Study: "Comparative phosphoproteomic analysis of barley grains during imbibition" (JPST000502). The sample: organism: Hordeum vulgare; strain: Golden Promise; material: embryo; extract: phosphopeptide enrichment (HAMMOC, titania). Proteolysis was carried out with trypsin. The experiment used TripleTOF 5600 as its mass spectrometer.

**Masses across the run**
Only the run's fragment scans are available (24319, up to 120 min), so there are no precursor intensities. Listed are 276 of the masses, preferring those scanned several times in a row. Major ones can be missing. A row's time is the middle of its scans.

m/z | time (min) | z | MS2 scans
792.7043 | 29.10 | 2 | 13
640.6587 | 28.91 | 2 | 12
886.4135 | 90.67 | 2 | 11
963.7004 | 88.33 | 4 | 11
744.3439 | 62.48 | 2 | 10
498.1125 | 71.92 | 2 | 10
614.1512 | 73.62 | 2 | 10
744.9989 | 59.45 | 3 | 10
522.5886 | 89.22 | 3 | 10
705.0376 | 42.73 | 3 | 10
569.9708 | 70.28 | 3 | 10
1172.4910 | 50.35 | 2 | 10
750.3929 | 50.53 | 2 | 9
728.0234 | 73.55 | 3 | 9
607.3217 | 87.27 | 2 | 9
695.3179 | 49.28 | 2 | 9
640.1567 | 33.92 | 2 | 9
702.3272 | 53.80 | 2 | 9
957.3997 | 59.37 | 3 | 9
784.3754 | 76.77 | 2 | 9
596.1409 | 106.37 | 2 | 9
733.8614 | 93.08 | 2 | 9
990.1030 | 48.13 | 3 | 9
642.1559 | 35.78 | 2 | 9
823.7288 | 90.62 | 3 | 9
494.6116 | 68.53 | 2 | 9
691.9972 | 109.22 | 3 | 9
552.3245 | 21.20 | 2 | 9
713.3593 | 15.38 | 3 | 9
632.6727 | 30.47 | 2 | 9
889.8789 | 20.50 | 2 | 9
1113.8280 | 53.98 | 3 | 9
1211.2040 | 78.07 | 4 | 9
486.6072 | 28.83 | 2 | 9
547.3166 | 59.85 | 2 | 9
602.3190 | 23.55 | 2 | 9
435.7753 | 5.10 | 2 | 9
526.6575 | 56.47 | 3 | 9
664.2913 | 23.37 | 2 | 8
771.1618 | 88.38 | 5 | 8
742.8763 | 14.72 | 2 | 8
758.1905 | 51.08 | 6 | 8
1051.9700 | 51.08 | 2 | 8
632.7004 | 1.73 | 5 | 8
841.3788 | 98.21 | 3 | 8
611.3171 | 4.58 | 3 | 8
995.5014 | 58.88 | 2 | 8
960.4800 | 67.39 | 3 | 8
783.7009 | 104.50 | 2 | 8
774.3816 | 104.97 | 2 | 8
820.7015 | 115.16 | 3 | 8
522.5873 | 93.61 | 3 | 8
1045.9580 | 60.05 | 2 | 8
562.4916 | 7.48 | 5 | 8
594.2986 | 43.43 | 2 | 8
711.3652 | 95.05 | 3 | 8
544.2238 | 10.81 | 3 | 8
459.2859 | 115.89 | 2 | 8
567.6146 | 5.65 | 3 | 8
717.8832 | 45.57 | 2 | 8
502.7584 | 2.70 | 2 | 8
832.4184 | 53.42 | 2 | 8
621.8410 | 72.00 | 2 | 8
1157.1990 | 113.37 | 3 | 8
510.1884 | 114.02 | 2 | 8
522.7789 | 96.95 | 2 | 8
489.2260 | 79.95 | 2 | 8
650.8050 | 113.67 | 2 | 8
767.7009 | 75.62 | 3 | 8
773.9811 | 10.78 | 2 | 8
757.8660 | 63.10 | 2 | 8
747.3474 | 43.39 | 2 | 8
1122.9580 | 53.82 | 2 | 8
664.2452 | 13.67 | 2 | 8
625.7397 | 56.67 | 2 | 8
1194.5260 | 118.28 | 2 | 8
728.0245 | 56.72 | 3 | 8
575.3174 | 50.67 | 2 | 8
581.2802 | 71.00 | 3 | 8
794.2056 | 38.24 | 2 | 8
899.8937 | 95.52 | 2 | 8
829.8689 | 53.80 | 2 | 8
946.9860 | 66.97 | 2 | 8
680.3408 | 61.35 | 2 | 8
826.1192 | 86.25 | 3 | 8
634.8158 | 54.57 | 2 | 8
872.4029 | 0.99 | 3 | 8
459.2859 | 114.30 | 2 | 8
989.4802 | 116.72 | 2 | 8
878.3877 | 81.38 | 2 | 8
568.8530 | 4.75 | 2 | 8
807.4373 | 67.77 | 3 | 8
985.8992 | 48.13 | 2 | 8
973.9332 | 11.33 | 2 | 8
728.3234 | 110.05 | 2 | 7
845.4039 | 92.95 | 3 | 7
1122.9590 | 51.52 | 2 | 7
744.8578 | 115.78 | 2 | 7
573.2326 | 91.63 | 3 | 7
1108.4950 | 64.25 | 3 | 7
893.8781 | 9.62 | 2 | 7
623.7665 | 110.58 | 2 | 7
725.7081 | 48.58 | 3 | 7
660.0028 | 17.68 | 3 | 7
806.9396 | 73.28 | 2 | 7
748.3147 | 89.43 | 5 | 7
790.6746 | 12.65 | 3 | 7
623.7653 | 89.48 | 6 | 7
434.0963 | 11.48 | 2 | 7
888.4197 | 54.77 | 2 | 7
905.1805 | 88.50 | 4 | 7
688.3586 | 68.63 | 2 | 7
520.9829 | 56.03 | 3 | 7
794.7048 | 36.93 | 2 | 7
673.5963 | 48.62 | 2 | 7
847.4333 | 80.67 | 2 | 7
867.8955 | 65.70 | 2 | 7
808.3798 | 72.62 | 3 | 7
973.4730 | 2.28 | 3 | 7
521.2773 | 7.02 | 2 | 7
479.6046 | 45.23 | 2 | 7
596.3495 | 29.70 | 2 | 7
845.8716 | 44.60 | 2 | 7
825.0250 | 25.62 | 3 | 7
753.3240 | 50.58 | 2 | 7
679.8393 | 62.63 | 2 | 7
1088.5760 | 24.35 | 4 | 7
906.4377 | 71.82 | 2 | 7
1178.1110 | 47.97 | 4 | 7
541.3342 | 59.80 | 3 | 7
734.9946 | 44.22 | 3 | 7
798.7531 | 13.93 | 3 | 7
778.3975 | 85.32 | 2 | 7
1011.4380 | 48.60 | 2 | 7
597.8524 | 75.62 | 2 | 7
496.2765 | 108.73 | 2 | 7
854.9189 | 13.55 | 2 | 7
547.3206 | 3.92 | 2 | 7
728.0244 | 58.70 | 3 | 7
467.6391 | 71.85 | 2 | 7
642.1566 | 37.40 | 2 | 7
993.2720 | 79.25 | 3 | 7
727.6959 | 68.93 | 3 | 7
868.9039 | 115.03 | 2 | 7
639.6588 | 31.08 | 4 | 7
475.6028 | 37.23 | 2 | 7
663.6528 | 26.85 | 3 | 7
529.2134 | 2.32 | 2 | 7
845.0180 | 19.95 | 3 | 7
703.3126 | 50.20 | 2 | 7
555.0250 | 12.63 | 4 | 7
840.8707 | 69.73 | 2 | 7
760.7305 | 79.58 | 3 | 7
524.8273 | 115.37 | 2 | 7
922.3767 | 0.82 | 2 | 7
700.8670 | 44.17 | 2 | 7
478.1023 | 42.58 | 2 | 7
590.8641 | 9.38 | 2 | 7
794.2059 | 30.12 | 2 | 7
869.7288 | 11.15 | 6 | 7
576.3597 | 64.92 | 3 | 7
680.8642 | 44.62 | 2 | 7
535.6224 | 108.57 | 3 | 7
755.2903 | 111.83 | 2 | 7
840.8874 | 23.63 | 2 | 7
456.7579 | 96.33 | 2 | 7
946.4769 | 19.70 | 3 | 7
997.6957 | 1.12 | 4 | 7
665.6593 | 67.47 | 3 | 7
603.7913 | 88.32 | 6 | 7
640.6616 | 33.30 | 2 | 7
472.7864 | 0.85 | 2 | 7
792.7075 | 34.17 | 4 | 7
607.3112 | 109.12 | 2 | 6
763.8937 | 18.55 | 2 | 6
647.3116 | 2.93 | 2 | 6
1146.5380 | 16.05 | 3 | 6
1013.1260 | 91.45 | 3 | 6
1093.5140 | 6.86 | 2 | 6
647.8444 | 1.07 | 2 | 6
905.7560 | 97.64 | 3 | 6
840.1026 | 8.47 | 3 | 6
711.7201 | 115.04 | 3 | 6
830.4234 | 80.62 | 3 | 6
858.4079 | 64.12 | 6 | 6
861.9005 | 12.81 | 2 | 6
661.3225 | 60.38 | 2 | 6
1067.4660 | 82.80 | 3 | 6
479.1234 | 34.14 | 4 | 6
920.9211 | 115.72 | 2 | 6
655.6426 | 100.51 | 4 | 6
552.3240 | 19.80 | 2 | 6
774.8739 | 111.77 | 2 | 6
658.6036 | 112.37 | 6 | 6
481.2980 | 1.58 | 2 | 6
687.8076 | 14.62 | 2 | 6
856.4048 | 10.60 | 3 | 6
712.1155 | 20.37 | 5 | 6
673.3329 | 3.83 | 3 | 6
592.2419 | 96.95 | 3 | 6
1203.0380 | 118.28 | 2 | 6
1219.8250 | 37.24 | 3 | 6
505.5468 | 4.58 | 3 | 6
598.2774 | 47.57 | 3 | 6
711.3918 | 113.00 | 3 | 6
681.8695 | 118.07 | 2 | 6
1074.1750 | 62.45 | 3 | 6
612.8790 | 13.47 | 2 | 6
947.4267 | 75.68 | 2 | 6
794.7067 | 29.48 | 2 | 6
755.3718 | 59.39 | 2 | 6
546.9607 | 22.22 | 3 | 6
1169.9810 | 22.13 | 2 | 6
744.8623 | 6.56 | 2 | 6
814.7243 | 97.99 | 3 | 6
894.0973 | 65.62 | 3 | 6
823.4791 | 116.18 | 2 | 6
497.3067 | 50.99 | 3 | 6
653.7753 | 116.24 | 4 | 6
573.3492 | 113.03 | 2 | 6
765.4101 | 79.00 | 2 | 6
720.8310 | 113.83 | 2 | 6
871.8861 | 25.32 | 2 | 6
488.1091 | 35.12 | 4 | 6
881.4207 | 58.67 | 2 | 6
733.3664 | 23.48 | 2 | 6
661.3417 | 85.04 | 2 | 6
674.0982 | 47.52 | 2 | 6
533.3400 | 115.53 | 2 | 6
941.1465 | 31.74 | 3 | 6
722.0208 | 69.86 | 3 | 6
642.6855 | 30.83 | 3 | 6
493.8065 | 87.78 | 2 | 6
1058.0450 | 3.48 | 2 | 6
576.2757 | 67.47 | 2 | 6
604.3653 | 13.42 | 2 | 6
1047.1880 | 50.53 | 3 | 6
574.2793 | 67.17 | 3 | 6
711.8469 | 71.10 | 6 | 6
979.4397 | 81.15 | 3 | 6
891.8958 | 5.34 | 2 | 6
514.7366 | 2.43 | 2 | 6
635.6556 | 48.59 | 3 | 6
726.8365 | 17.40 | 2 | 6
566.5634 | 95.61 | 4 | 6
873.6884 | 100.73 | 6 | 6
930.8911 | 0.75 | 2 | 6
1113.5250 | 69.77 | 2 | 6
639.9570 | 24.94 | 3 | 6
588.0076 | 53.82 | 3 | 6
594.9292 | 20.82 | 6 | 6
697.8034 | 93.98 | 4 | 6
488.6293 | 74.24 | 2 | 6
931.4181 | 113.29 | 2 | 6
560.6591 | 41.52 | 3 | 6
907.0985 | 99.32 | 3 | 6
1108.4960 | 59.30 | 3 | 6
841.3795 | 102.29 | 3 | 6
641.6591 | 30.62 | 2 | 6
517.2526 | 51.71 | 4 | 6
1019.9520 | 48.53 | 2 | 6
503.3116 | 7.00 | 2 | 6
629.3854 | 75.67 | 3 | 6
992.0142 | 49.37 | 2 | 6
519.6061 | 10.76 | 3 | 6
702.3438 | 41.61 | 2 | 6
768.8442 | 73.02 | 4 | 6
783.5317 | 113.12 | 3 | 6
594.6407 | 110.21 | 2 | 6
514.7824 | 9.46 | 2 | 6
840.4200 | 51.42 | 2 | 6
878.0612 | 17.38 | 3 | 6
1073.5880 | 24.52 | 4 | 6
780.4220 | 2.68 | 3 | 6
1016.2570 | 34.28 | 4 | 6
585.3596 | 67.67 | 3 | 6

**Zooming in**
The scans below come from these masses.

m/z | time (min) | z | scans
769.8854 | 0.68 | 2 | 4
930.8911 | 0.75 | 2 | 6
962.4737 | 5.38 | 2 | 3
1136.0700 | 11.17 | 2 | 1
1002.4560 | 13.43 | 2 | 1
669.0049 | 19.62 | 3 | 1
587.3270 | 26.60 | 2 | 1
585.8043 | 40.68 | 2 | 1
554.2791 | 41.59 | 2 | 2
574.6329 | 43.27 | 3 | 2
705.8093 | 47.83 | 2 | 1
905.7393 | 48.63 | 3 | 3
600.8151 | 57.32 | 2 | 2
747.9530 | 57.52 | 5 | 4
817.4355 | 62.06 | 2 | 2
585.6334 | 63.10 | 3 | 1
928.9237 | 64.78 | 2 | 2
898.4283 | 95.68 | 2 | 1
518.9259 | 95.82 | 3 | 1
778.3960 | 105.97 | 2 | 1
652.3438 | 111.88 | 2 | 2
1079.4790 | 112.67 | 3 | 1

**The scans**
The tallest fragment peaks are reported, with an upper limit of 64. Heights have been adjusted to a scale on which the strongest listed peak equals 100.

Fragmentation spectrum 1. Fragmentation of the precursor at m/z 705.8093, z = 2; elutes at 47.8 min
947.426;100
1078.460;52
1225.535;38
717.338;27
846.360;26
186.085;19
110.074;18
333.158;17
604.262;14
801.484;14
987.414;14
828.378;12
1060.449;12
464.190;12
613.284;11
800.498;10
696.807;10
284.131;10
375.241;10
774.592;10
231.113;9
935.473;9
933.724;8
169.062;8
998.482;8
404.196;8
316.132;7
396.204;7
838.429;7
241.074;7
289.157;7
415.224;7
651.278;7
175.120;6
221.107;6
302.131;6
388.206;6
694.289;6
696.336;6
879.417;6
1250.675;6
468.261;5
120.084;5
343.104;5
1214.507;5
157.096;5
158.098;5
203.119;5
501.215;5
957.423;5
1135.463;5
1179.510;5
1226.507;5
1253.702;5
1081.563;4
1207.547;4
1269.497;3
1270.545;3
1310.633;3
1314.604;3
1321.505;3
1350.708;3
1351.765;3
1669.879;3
Call: GQFMTEY(ph)VVTR, probability 99%
Assigned peaks:
- b2-NH3+, 169.062
- y1+, 175.120
- b2+, 186.085
- b3-NH3+, 316.132
- b3+, 333.158
- internal Y(ph)V, 343.104
- y3+, 375.241
- b4+, 464.190
- y9-H2O++, 604.262
- b6+, 694.289
- p-H2O++, 696.807
- y5+, 717.338
- y6-H2O+, 828.378
- y6+, 846.360
- y7+, 947.426
- y8-H2O+, 1060.449
- y8+, 1078.460
- b9+, 1135.463
- y9+, 1225.535

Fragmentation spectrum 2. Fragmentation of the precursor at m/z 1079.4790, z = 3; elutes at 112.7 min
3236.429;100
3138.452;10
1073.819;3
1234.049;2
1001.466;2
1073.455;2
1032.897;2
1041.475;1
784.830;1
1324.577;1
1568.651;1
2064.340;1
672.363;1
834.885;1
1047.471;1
Call: RGANEEASSVHADEDLNGPYERS(ph)PNATAAK, probability 55%
Assigned peaks:
- y7+, 672.363
- b15++, 784.830
- y15++, 834.885
- b10+, 1001.466
- b23-H3PO4++, 1234.049
- b13+, 1324.577
- b15+, 1568.651

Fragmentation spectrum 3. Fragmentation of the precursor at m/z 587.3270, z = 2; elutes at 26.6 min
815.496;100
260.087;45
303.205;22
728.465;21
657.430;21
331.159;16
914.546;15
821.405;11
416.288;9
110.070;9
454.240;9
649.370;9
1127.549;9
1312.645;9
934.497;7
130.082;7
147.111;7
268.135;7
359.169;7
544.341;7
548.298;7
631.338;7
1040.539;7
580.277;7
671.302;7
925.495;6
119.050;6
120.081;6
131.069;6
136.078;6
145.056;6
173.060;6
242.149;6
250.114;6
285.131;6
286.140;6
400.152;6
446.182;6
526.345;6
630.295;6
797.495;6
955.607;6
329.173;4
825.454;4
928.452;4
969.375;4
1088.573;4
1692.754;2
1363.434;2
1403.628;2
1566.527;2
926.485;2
Call: SGDVSALQIGVK, probability 99%
Assigned peaks:
- y1+, 147.111
- internal LQ, 242.149
- b3+, 260.087
- y3+, 303.205
- y4+, 416.288
- b5+, 446.182
- y5+, 544.341
- y6+, 657.430
- y7+, 728.465
- y8-H2O+, 797.495
- y8+, 815.496

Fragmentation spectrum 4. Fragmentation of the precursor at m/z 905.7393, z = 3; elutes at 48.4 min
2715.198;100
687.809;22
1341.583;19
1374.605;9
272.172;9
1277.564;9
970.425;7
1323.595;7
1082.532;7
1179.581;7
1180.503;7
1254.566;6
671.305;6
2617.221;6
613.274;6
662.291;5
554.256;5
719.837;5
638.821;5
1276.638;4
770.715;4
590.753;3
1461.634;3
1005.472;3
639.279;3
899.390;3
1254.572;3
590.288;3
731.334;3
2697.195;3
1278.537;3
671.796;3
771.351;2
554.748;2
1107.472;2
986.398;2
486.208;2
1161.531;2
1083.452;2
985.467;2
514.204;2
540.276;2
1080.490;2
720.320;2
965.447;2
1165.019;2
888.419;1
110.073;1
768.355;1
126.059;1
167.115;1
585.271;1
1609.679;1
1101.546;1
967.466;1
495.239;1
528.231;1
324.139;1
Call: FNDHVSAQAHFSPPPPPSEFSS(ph)PR, probability 75% or FNDHVSAQAHFSPPPPPSEFS(ph)SPR, probability 10% or FNDHVSAQAHFSPPPPPS(ph)EFSSPR, probability 10%
The fragments leave the site open.
Assigned peaks (best match):
- immonium H, 110.073
- y2+, 272.172
- a4+, 486.208
- b4+, 514.204
- b10++, 554.256
- y11-H3PO4++, 590.288
- y10++, 590.753
- b5+, 613.274
- y12-H3PO4++, 638.821
- y11++, 639.279
- b12-H2O++, 662.291
- b12++, 671.305
- y12++, 687.809
- b13++, 719.837
- y13++, 731.334
- b14++, 768.355
- b7+, 771.351
- y8-H3PO4+, 888.419
- b8+, 899.390
- b9+, 970.425
- y9-H3PO4+, 985.467
- y8+, 986.398
- y10-H3PO4+, 1082.532
- y9+, 1083.452
- y21-NH3++, 1161.531
- y11-H3PO4+, 1179.581
- y10+, 1180.503
- b11+, 1254.566
- y12-H3PO4+, 1276.638
- y11+, 1277.564
- b12-H2O+, 1323.595
- b12+, 1341.583
- y12+, 1374.605
- y13+, 1461.634
- p+, 2715.198

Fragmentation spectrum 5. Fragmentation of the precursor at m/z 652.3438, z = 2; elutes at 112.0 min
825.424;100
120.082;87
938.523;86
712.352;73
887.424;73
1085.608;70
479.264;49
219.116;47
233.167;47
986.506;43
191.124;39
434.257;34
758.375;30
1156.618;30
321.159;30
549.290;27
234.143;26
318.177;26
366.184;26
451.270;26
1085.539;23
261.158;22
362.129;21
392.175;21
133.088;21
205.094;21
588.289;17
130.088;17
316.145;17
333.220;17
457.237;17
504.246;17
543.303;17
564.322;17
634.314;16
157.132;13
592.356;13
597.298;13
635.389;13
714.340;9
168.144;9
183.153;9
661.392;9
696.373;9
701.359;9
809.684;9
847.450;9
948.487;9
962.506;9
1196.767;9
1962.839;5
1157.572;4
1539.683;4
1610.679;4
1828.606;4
Call: FAFILYDTVSK, probability 90%
Assigned peaks:
- immonium F, 120.082
- y1-NH3+, 130.088
- b2+, 219.116
- y2+, 234.143
- y3+, 333.220
- b3+, 366.184
- y4+, 434.257
- a4+, 451.270
- b4+, 479.264
- y9++, 543.303
- y5+, 549.290
- b5+, 592.356
- y6+, 712.352
- y7+, 825.424
- y8+, 938.523
- y9+, 1085.608
- y10+, 1156.618
- b10+, 1157.572

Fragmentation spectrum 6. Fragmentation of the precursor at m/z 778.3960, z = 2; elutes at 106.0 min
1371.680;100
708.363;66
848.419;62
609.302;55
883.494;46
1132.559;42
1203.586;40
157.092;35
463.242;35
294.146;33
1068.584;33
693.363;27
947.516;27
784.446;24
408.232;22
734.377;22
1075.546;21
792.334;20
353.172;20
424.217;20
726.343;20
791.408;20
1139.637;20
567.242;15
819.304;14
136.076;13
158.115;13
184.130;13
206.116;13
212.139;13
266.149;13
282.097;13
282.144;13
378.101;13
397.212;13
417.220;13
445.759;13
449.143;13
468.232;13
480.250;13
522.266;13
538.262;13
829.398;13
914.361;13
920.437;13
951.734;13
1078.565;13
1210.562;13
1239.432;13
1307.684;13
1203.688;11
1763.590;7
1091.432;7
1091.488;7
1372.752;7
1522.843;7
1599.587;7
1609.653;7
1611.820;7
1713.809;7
Call: SPPAAGGAVGGGGAAALM(ox)K, probability 99%
Assigned peaks:
- internal PPA, 266.149
- b3+, 282.144
- y2+, 294.146
- b5+, 424.217
- b7+, 538.262
- b8+, 609.302
- b9+, 708.363
- y8+, 734.377
- y9+, 791.408
- y10+, 848.419
- y11-CH4SO+, 883.494
- y11+, 947.516
- y13+, 1075.546
- y14+, 1132.559
- y15+, 1203.586
- y17+, 1371.680

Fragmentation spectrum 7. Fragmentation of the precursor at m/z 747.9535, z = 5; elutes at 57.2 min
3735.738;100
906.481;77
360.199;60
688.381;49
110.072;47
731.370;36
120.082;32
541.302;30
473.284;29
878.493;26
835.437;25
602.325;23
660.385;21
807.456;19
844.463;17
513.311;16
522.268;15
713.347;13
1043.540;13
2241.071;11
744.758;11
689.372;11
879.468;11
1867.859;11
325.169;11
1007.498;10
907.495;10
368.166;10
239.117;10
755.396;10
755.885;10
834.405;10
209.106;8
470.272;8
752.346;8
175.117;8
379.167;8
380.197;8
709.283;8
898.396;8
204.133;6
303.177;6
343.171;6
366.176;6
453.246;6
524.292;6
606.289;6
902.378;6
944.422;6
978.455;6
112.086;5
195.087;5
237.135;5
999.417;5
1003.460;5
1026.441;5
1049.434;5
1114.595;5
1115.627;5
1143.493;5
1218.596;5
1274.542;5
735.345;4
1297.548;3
Call: TTDDAKREIAAFFAHVTHETGHMC(cam)YIEEIGGAR at M+2, probability 90%
Assigned peaks:
- immonium H, 110.072
- immonium R-NH3, 112.086
- immonium F, 120.082
- y1+, 175.117
- y3+, 303.177
- y4-NH3+, 343.171
- y4+, 360.199
- internal REIA, 470.272
- y5+, 473.284
- y6+, 602.325
- y7-H2O+, 713.347
- y7+, 731.370
- y8+, 844.463
- b22++, 1218.596

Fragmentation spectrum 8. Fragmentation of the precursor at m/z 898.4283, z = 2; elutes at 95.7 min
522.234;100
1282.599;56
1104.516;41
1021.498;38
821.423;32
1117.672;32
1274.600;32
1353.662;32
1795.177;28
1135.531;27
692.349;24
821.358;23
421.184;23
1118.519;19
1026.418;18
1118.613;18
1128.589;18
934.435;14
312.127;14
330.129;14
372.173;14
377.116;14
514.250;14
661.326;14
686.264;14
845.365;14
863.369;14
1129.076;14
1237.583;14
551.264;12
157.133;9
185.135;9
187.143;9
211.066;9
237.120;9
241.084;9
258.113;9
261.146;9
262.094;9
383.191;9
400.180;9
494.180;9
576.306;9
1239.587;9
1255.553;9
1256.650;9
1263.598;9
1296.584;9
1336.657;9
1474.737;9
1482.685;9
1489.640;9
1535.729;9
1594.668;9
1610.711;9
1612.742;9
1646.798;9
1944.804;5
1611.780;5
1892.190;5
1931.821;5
Call: ALEEAFNSLEGITC(cam)NK, probability 99%
Assigned peaks:
- a2+, 157.133
- internal EEA, 330.129
- internal LEE, 372.173
- y3+, 421.184
- b5+, 514.250
- y4+, 522.234
- b6+, 661.326
- y6+, 692.349
- b8-NH3+, 845.365
- y9+, 1021.498
- b10+, 1104.516
- y10-NH3+, 1118.519
- y10+, 1135.531
- y11+, 1282.599
- y12+, 1353.662
- y13+, 1482.685
- b14+, 1535.729

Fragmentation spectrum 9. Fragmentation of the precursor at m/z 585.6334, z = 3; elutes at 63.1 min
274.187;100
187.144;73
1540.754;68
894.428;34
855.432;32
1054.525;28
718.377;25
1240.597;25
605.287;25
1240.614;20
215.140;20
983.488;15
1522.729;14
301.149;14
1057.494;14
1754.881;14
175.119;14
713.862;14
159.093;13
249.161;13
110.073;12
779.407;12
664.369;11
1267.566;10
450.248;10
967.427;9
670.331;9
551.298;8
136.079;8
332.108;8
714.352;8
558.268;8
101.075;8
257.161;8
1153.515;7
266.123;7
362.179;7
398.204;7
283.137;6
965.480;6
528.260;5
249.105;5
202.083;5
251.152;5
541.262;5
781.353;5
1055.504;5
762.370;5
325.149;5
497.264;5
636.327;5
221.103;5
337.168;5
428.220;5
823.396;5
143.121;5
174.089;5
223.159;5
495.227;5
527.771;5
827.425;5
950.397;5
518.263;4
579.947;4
Call: TLNSVWAQHLSEDVR, probability 99%
Assigned peaks:
- immonium H, 110.073
- immonium W, 159.093
- internal NS-CO, 174.089
- y1+, 175.119
- a2+, 187.144
- internal NS, 202.083
- b2+, 215.140
- internal HL, 251.152
- y2-NH3+, 257.161
- internal QH, 266.123
- y2+, 274.187
- internal NSV, 301.149
- internal SED, 332.108
- b4-H2O+, 398.204
- y7++, 428.220
- b5-H2O+, 497.264
- y4+, 518.263
- y9++, 527.771
- p-NH3+++, 579.947
- y5+, 605.287
- y11++, 670.331
- y12++, 713.862
- y6+, 718.377
- y13-NH3++, 762.370
- y14++, 827.425
- y7+, 855.432
- y8-H2O+, 965.480
- y8+, 983.488
- y9+, 1054.525
- y10+, 1240.614
- y13-H2O+, 1522.729
- y13+, 1540.754
- p+, 1754.881
Apparently also in the isolation window: LYDDLTAGFR (2+, m/z 585.79): y4+ 450.248, y5+ 551.298, y7+ 779.407, y8+ 894.428, y9+ 1057.494

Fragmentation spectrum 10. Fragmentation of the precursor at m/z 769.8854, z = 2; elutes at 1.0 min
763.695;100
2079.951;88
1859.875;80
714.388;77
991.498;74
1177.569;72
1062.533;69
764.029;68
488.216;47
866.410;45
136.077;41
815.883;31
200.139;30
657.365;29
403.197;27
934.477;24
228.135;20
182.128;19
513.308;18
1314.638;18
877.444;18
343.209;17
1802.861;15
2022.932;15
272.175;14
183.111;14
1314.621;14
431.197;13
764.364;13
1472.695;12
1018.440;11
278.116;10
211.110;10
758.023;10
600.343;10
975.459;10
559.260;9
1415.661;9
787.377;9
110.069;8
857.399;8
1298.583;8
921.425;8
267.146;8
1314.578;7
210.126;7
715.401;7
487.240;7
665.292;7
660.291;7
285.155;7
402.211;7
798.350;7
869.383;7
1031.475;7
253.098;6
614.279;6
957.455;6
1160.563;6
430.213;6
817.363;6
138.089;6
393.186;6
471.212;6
Call: NLNEHGVIEPAMSK, probability 50% or NNLEHGVIEPAMSK, probability 25%
The order of two neighbouring residues is in doubt.
Assigned peaks (best match):
- immonium H, 110.069
- a2+, 200.139
- b2-H2O+, 210.126
- b2-NH3+, 211.110
- b2+, 228.135
- b8-H2O++, 430.213
- b4+, 471.212
- b6+, 665.292
- b7+, 764.364
- b8+, 877.444

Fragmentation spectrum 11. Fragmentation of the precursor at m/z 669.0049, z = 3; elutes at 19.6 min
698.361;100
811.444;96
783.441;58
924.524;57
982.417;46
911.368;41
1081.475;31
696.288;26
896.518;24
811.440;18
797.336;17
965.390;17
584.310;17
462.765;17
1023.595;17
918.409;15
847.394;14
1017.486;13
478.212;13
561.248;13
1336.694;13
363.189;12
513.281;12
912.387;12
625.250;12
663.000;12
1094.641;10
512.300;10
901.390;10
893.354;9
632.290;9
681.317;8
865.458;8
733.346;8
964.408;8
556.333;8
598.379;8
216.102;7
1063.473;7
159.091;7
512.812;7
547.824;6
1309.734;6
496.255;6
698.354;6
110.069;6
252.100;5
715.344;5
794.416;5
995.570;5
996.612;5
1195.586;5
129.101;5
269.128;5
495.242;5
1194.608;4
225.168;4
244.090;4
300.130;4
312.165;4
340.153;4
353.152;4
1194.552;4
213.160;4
Call: RIENANILVANTAM(ox)DTDK, probability 99%
Assigned peaks:
- y1-H2O+, 129.101
- internal LV, 213.160
- internal NAN, 300.130
- y3+, 363.189
- b8++, 462.765
- y4+, 478.212
- b4-NH3+, 496.255
- b9++, 512.300
- b4+, 513.281
- b10++, 547.824
- y5-CH4SO+, 561.248
- b5+, 584.310
- y5+, 625.250
- y6-CH4SO+, 632.290
- p-H2O+++, 663.000
- y6+, 696.288
- b6+, 698.361
- b7-NH3+, 794.416
- y7+, 797.336
- b7+, 811.440
- y8-H2O+, 893.354
- y8+, 911.368
- b8+, 924.524
- y9-H2O+, 964.408
- y9-NH3+, 965.390
- y9+, 982.417
- y10-CH4SO+, 1017.486
- b9+, 1023.595
- y10-H2O+, 1063.473
- y10+, 1081.475
- b10+, 1094.641
- y11+, 1194.552
- b12+, 1309.734

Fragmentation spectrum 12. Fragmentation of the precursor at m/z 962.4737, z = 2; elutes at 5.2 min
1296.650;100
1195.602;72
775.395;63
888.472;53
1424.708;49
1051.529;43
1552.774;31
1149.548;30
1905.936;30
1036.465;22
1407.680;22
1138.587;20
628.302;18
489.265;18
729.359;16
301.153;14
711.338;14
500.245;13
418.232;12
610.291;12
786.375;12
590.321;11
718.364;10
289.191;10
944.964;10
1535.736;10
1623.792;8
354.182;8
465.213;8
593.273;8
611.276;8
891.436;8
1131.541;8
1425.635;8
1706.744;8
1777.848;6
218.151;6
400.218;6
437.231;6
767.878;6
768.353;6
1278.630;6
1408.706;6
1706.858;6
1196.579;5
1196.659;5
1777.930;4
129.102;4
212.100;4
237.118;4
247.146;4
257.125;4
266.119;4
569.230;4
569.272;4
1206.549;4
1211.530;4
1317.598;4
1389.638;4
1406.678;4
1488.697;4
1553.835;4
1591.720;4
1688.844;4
Call: AAGTAQQTGSYIGQTAEAAK, probability 99%
Assigned peaks:
- y1-H2O+, 129.102
- y2+, 218.151
- internal QQ, 257.125
- y3+, 289.191
- b4+, 301.153
- b5-H2O+, 354.182
- y4-H2O+, 400.218
- y4+, 418.232
- y5+, 489.265
- b6+, 500.245
- y6+, 590.321
- b7-H2O+, 610.291
- b7-NH3+, 611.276
- b7+, 628.302
- b8-H2O+, 711.338
- y7+, 718.364
- b8+, 729.359
- y15-H2O++, 767.878
- b9-H2O+, 768.353
- y8+, 775.395
- b9+, 786.375
- y9+, 888.472
- y18++, 891.436
- b11+, 1036.465
- y10+, 1051.529
- b12-H2O+, 1131.541
- y11+, 1138.587
- b12+, 1149.548
- y12+, 1195.602
- y13-H2O+, 1278.630
- y13+, 1296.650
- b14-NH3+, 1317.598
- y14-H2O+, 1406.678
- y14-NH3+, 1407.680
- y14+, 1424.708
- b16-H2O+, 1488.697
- y15-NH3+, 1535.736
- y15+, 1552.774
- y16+, 1623.792
- y17-H2O+, 1706.858
- b19+, 1777.848

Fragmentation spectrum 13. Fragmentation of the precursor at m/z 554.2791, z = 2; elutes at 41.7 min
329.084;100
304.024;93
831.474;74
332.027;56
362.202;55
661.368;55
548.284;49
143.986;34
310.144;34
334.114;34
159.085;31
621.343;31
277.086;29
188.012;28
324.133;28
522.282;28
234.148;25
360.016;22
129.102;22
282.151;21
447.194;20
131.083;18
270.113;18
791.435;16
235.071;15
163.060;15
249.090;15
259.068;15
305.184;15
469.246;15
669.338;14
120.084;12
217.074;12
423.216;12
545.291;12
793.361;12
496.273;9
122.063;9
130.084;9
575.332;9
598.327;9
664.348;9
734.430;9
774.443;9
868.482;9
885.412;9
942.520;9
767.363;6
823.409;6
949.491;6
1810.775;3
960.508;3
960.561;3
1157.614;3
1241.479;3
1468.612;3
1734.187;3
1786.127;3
Call: M(ox)EGLLWGASK, probability 99%
Assigned peaks:
- y1-H2O+, 129.102
- y1-NH3+, 130.084
- y2+, 234.148
- a2+, 249.090
- b2+, 277.086
- y3+, 305.184
- y4+, 362.202
- b4+, 447.194
- p-CH4SO++, 522.282
- y5+, 548.284
- y6+, 661.368
- y7+, 774.443
- y8+, 831.474
- y9-H2O+, 942.520
- y9+, 960.508

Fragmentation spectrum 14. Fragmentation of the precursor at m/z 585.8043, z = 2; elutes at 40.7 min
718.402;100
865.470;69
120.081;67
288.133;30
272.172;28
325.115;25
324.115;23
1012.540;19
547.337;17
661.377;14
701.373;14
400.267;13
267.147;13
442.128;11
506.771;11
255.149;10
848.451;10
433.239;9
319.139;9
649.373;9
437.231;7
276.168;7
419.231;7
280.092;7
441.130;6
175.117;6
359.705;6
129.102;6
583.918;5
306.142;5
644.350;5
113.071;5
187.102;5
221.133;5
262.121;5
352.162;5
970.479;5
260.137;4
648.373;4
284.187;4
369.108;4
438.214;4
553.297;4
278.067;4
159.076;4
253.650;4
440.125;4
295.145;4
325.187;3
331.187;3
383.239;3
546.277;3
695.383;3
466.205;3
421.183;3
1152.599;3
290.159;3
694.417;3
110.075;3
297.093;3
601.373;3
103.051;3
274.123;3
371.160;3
Call: GTFFGNFKPR, probability 99%
Assigned peaks:
- immonium F, 120.081
- b2+, 159.076
- y1+, 175.117
- y2-NH3+, 255.149
- internal NF, 262.121
- internal FF-CO, 267.147
- y2+, 272.172
- b3-H2O+, 288.133
- internal FF, 295.145
- b3+, 306.142
- internal FGN, 319.139
- y6++, 359.705
- y3-NH3+, 383.239
- y3+, 400.267
- y7++, 433.239
- y8++, 506.771
- y4+, 547.337
- y5-NH3+, 644.350
- y5+, 661.377
- y6-NH3+, 701.373
- y6+, 718.402
- y7-NH3+, 848.451
- y7+, 865.470
- y8+, 1012.540

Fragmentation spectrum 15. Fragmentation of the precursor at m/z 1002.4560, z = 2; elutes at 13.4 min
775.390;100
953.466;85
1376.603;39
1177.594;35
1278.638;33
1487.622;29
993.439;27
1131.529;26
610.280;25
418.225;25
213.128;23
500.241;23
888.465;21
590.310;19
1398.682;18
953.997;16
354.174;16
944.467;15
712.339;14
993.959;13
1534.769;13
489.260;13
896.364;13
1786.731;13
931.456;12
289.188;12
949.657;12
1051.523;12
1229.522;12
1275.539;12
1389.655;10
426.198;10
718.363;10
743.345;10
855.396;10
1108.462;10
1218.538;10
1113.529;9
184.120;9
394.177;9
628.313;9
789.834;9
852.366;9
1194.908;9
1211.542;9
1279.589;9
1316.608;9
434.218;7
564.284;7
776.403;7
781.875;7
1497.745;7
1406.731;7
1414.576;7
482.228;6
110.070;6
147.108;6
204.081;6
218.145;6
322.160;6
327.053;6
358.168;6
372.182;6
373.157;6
Compared with scan 12, the neutral mass is about 79.96 Da heavier. The peaks in common include that scan's y3+, y4+, y5+, y6+, y7+, y8+, y9+ and y10+. Shifted by that mass: scan 12's b12+ to 1229.522, y11+ to 1218.538, y12+ to 1275.539, y13+ to 1376.603.
Call: AAGTAQQTGS(ph)YIGQTAEAAK, probability 95%
Assigned peaks:
- y2+, 218.145
- y3+, 289.188
- b5-H2O+, 354.174
- internal QQT, 358.168
- b5+, 372.182
- y4+, 418.225
- b6-H2O+, 482.228
- y5+, 489.260
- b6+, 500.241
- y6+, 590.310
- b7-H2O+, 610.280
- b7+, 628.313
- b8-NH3+, 712.339
- y7+, 718.363
- y8+, 775.390
- y16++, 852.366
- b10-H3PO4+, 855.396
- y9+, 888.465
- p-H3PO4++, 953.466
- p-H2O++, 993.439
- p-NH3++, 993.959
- y10+, 1051.523
- b12-H3PO4+, 1131.529
- y12-H3PO4+, 1177.594
- y11+, 1218.538
- b12+, 1229.522
- y12+, 1275.539
- y13-H3PO4+, 1278.638
- b14-H3PO4+, 1316.608
- y13+, 1376.603
- b14+, 1414.576
- y14-NH3+, 1487.622
- y15-H3PO4+, 1534.769
- b18+, 1786.731

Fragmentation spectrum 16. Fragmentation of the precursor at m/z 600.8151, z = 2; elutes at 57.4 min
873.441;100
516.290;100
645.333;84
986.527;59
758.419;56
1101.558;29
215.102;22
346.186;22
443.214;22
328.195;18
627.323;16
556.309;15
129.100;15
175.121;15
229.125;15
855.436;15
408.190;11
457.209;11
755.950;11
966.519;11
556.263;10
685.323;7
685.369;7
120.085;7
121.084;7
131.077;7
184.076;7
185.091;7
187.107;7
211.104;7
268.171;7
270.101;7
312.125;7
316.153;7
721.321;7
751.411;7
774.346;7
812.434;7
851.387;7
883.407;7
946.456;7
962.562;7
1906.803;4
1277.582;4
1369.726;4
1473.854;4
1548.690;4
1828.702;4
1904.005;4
Call: VDIDIEGLGNR, probability 99%
Assigned peaks:
- y1+, 175.121
- a2+, 187.107
- b2+, 215.102
- y3+, 346.186
- b4+, 443.214
- y5+, 516.290
- y6-H2O+, 627.323
- y6+, 645.333
- y7+, 758.419
- b8+, 855.436
- y8+, 873.441
- y9+, 986.527
- y10+, 1101.558

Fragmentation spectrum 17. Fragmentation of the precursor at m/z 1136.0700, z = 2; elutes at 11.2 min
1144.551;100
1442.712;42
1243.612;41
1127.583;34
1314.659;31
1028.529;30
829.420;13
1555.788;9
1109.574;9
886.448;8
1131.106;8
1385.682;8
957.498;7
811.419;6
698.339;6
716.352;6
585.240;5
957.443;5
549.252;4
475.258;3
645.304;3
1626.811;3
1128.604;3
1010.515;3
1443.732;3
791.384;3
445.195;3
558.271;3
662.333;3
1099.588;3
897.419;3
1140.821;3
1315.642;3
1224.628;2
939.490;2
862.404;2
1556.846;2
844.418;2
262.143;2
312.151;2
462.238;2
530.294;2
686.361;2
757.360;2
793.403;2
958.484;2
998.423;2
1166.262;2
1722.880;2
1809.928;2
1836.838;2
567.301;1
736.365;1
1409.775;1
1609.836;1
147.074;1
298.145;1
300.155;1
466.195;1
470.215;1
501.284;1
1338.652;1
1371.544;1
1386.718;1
Call: DTLDLSALGAAVPNAAELSAEDK, probability 99%
Assigned peaks:
- y2+, 262.143
- b3-H2O+, 312.151
- b4+, 445.195
- y5+, 549.252
- b5+, 558.271
- b6+, 645.304
- y6+, 662.333
- b7-H2O+, 698.339
- b7+, 716.352
- y7+, 791.384
- b8-H2O+, 811.419
- b8+, 829.420
- y8-H2O+, 844.418
- y8+, 862.404
- b9+, 886.448
- b10-H2O+, 939.490
- b10+, 957.498
- b11-H2O+, 1010.515
- b11+, 1028.529
- b12-H2O+, 1109.574
- b12+, 1127.583
- y11+, 1144.551
- b13+, 1224.628
- y12+, 1243.612
- y13+, 1314.659
- y14+, 1385.682
- y15+, 1442.712
- y16+, 1555.788
- b17+, 1609.836
- y17+, 1626.811
- b18+, 1722.880
- b19+, 1809.928

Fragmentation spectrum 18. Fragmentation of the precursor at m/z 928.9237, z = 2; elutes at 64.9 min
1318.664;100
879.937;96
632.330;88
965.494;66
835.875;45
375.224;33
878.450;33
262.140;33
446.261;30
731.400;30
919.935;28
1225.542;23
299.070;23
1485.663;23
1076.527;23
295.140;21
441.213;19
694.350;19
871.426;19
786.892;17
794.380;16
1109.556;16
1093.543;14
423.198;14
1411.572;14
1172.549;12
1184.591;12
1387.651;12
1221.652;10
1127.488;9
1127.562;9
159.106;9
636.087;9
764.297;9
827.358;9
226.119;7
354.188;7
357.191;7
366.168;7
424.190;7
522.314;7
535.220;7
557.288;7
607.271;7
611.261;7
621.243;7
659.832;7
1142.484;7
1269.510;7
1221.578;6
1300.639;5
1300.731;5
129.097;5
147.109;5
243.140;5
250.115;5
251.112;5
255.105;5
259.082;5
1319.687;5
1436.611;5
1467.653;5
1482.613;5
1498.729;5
Call: SVGQS(ph)PQQSFVGEALDK, probability 99%
Assigned peaks:
- b3-H2O+, 226.119
- y2+, 262.140
- y3+, 375.224
- b5-H3PO4+, 441.213
- y4+, 446.261
- y5-H2O+, 557.288
- y6+, 632.330
- y12++, 659.832
- y13-H3PO4++, 694.350
- y7+, 731.400
- b7+, 764.297
- y15-H3PO4++, 786.892
- b8-H3PO4+, 794.380
- y15-NH3++, 827.358
- y15++, 835.875
- y8+, 878.450
- p-H3PO4++, 879.937
- p-H2O++, 919.935
- y9+, 965.494
- y10-NH3+, 1076.527
- y10+, 1093.543
- b11-H3PO4+, 1127.562
- b12-H3PO4+, 1184.591
- b11+, 1225.542
- y12-H2O+, 1300.639
- y12+, 1318.664
- b13+, 1411.572
- y13-H2O+, 1467.653
- b14+, 1482.613
- y13+, 1485.663

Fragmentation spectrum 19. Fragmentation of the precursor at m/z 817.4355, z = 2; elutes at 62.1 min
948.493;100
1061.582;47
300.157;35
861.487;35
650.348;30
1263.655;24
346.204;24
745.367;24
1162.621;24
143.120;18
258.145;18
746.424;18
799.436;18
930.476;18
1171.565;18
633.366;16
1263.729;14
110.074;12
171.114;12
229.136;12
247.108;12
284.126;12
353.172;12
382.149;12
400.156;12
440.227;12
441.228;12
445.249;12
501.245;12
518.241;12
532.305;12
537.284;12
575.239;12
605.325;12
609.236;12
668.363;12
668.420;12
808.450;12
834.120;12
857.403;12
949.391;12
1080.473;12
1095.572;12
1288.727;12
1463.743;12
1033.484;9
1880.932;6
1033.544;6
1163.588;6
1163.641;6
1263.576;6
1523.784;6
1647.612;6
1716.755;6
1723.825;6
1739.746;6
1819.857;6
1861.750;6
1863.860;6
Call: AVEATTLSDITSVAQK, probability 99%
Assigned peaks:
- a2+, 143.120
- b2+, 171.114
- y2-NH3+, 258.145
- b3+, 300.157
- y3+, 346.204
- b4-H2O+, 353.172
- y5+, 532.305
- y6+, 633.366
- b7-H2O+, 668.363
- y7+, 746.424
- y9-H2O+, 930.476
- y9+, 948.493
- y10+, 1061.582
- y11+, 1162.621
- b12-H2O+, 1171.565
- y12+, 1263.655
- y14+, 1463.743

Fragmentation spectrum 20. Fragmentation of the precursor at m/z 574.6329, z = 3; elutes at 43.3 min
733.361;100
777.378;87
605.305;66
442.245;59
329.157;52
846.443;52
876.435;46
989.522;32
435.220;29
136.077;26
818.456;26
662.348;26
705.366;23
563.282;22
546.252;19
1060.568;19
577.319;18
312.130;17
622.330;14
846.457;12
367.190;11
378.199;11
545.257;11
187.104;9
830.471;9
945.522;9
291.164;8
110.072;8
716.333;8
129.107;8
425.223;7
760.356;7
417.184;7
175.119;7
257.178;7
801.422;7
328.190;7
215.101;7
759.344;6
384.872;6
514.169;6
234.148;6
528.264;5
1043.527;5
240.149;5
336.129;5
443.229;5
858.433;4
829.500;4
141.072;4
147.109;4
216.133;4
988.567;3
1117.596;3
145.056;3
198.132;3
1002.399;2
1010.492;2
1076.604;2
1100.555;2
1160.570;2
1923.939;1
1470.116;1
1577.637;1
Call: RGDLYQLVDVQGSGSK, probability 99%
Assigned peaks:
- immonium Y, 136.077
- internal VD, 215.101
- y2-H2O+, 216.133
- y2+, 234.148
- y3+, 291.164
- b3-NH3+, 312.130
- b3+, 329.157
- b6++, 367.190
- y4+, 378.199
- y5+, 435.220
- b4+, 442.245
- y6-NH3+, 546.252
- y6+, 563.282
- b5+, 605.305
- y7+, 662.348
- a6+, 705.366
- b6-NH3+, 716.333
- b6+, 733.361
- y8-NH3+, 760.356
- y8+, 777.378
- a7+, 818.456
- b7+, 846.443
- y9-H2O+, 858.433
- y9+, 876.435
- b8+, 945.522
- y10+, 989.522
- b9-NH3+, 1043.527
- y11-NH3+, 1100.555
- y11+, 1117.596

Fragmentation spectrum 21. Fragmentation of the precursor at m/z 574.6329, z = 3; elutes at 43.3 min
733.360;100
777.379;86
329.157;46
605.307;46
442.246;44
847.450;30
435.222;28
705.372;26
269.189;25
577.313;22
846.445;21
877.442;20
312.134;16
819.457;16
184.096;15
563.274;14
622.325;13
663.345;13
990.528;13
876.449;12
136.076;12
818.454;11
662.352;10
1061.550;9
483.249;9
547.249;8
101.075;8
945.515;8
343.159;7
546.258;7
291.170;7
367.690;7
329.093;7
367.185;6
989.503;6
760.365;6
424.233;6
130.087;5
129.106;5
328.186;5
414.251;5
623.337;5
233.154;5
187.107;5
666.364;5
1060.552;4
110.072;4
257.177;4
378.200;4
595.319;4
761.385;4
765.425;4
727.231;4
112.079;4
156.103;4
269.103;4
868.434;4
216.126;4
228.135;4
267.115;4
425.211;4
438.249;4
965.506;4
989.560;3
Same precursor as scan 20 and at about the same time. Recurring here: scan 20's b8+, y3+, y4+, y5+, y6+, y7+, y8+ and y9+.
Call: RGDLYQLVDVQGSGSK, probability 99%
Assigned peaks:
- y1-NH3+, 130.087
- immonium Y, 136.076
- internal VQ, 228.135
- y3+, 291.170
- b3-NH3+, 312.134
- internal LVD, 328.186
- b3+, 329.157
- b6++, 367.185
- y4+, 378.200
- a4+, 414.251
- b4-H2O+, 424.233
- b4-NH3+, 425.211
- y5+, 435.222
- b4+, 442.246
- y6-NH3+, 546.258
- y6+, 563.274
- a5+, 577.313
- b5+, 605.307
- y7+, 662.352
- a6+, 705.372
- b6+, 733.360
- y8-NH3+, 760.365
- y8+, 777.379
- a7+, 818.454
- b7+, 846.445
- y9+, 876.449
- b8+, 945.515
- b9+, 1060.552

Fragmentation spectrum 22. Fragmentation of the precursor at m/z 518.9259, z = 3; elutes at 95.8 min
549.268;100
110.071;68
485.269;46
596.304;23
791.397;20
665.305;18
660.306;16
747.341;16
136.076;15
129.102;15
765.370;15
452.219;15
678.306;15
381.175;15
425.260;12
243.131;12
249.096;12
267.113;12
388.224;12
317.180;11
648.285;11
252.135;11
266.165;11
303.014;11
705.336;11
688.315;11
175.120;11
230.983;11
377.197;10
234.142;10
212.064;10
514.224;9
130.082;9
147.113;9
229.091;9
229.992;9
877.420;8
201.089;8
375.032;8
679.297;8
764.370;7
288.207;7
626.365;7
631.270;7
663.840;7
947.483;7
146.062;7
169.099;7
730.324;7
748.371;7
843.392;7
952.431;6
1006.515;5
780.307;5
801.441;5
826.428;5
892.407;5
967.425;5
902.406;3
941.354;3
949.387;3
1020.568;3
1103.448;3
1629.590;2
Call: NNLEHGVIEPAM(ox)SK, probability 99%
Assigned peaks:
- immonium H, 110.071
- y1-H2O+, 129.102
- y1+, 147.113
- internal PA, 169.099
- b2-NH3+, 212.064
- b2+, 229.091
- y2+, 234.142
- y3-CH4SO+, 317.180
- y3+, 381.175
- y4+, 452.219
- y5-CH4SO+, 485.269
- y5+, 549.268
- b6-NH3+, 648.285
- y6-H2O+, 660.306
- y12++, 663.840
- b6+, 665.305
- y6+, 678.306
- b7-NH3+, 747.341
- b7+, 764.370
- y7+, 791.397
- y9+, 947.483
- b9+, 1006.515

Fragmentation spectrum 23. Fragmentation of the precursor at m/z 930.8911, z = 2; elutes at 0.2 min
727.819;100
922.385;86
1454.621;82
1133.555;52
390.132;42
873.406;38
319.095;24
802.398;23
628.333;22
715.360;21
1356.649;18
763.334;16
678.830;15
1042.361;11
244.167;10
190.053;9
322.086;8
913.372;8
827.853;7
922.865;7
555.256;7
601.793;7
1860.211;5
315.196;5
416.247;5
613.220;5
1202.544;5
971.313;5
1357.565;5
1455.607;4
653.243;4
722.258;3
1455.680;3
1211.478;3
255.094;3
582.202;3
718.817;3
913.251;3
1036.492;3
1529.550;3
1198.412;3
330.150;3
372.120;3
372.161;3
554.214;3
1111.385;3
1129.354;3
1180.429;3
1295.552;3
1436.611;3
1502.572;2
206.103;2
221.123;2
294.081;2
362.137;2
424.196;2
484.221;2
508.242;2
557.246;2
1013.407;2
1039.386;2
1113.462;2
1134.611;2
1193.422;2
Call: none found

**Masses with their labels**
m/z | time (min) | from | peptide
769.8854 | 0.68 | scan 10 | NLNEHGVIEPAMSK (only a guess)
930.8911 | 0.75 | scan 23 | not assigned
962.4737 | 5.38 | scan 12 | AAGTAQQTGSYIGQTAEAAK
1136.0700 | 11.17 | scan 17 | DTLDLSALGAAVPNAAELSAEDK
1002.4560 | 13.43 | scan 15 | AAGTAQQTGS(ph)YIGQTAEAAK
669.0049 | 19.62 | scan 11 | RIENANILVANTAM(ox)DTDK
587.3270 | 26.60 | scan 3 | SGDVSALQIGVK
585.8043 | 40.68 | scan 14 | GTFFGNFKPR
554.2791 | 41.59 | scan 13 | M(ox)EGLLWGASK
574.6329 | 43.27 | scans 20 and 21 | RGDLYQLVDVQGSGSK
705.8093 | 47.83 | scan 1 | GQFMTEY(ph)VVTR
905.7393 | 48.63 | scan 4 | FNDHVSAQAHFSPPPPPSEFSS(ph)PR (site uncertain)
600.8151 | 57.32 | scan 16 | VDIDIEGLGNR
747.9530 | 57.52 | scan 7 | TTDDAKREIAAFFAHVTHETGHMC(cam)YIEEIGGAR at M+2
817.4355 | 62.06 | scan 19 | AVEATTLSDITSVAQK
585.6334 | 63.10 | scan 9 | TLNSVWAQHLSEDVR
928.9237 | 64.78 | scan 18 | SVGQS(ph)PQQSFVGEALDK
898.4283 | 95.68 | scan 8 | ALEEAFNSLEGITC(cam)NK
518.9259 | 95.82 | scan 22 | NNLEHGVIEPAM(ox)SK
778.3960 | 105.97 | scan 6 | SPPAAGGAVGGGGAAALM(ox)K
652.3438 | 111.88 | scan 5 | FAFILYDTVSK
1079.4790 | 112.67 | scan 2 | RGANEEASSVHADEDLNGPYERS(ph)PNATAAK (uncertain)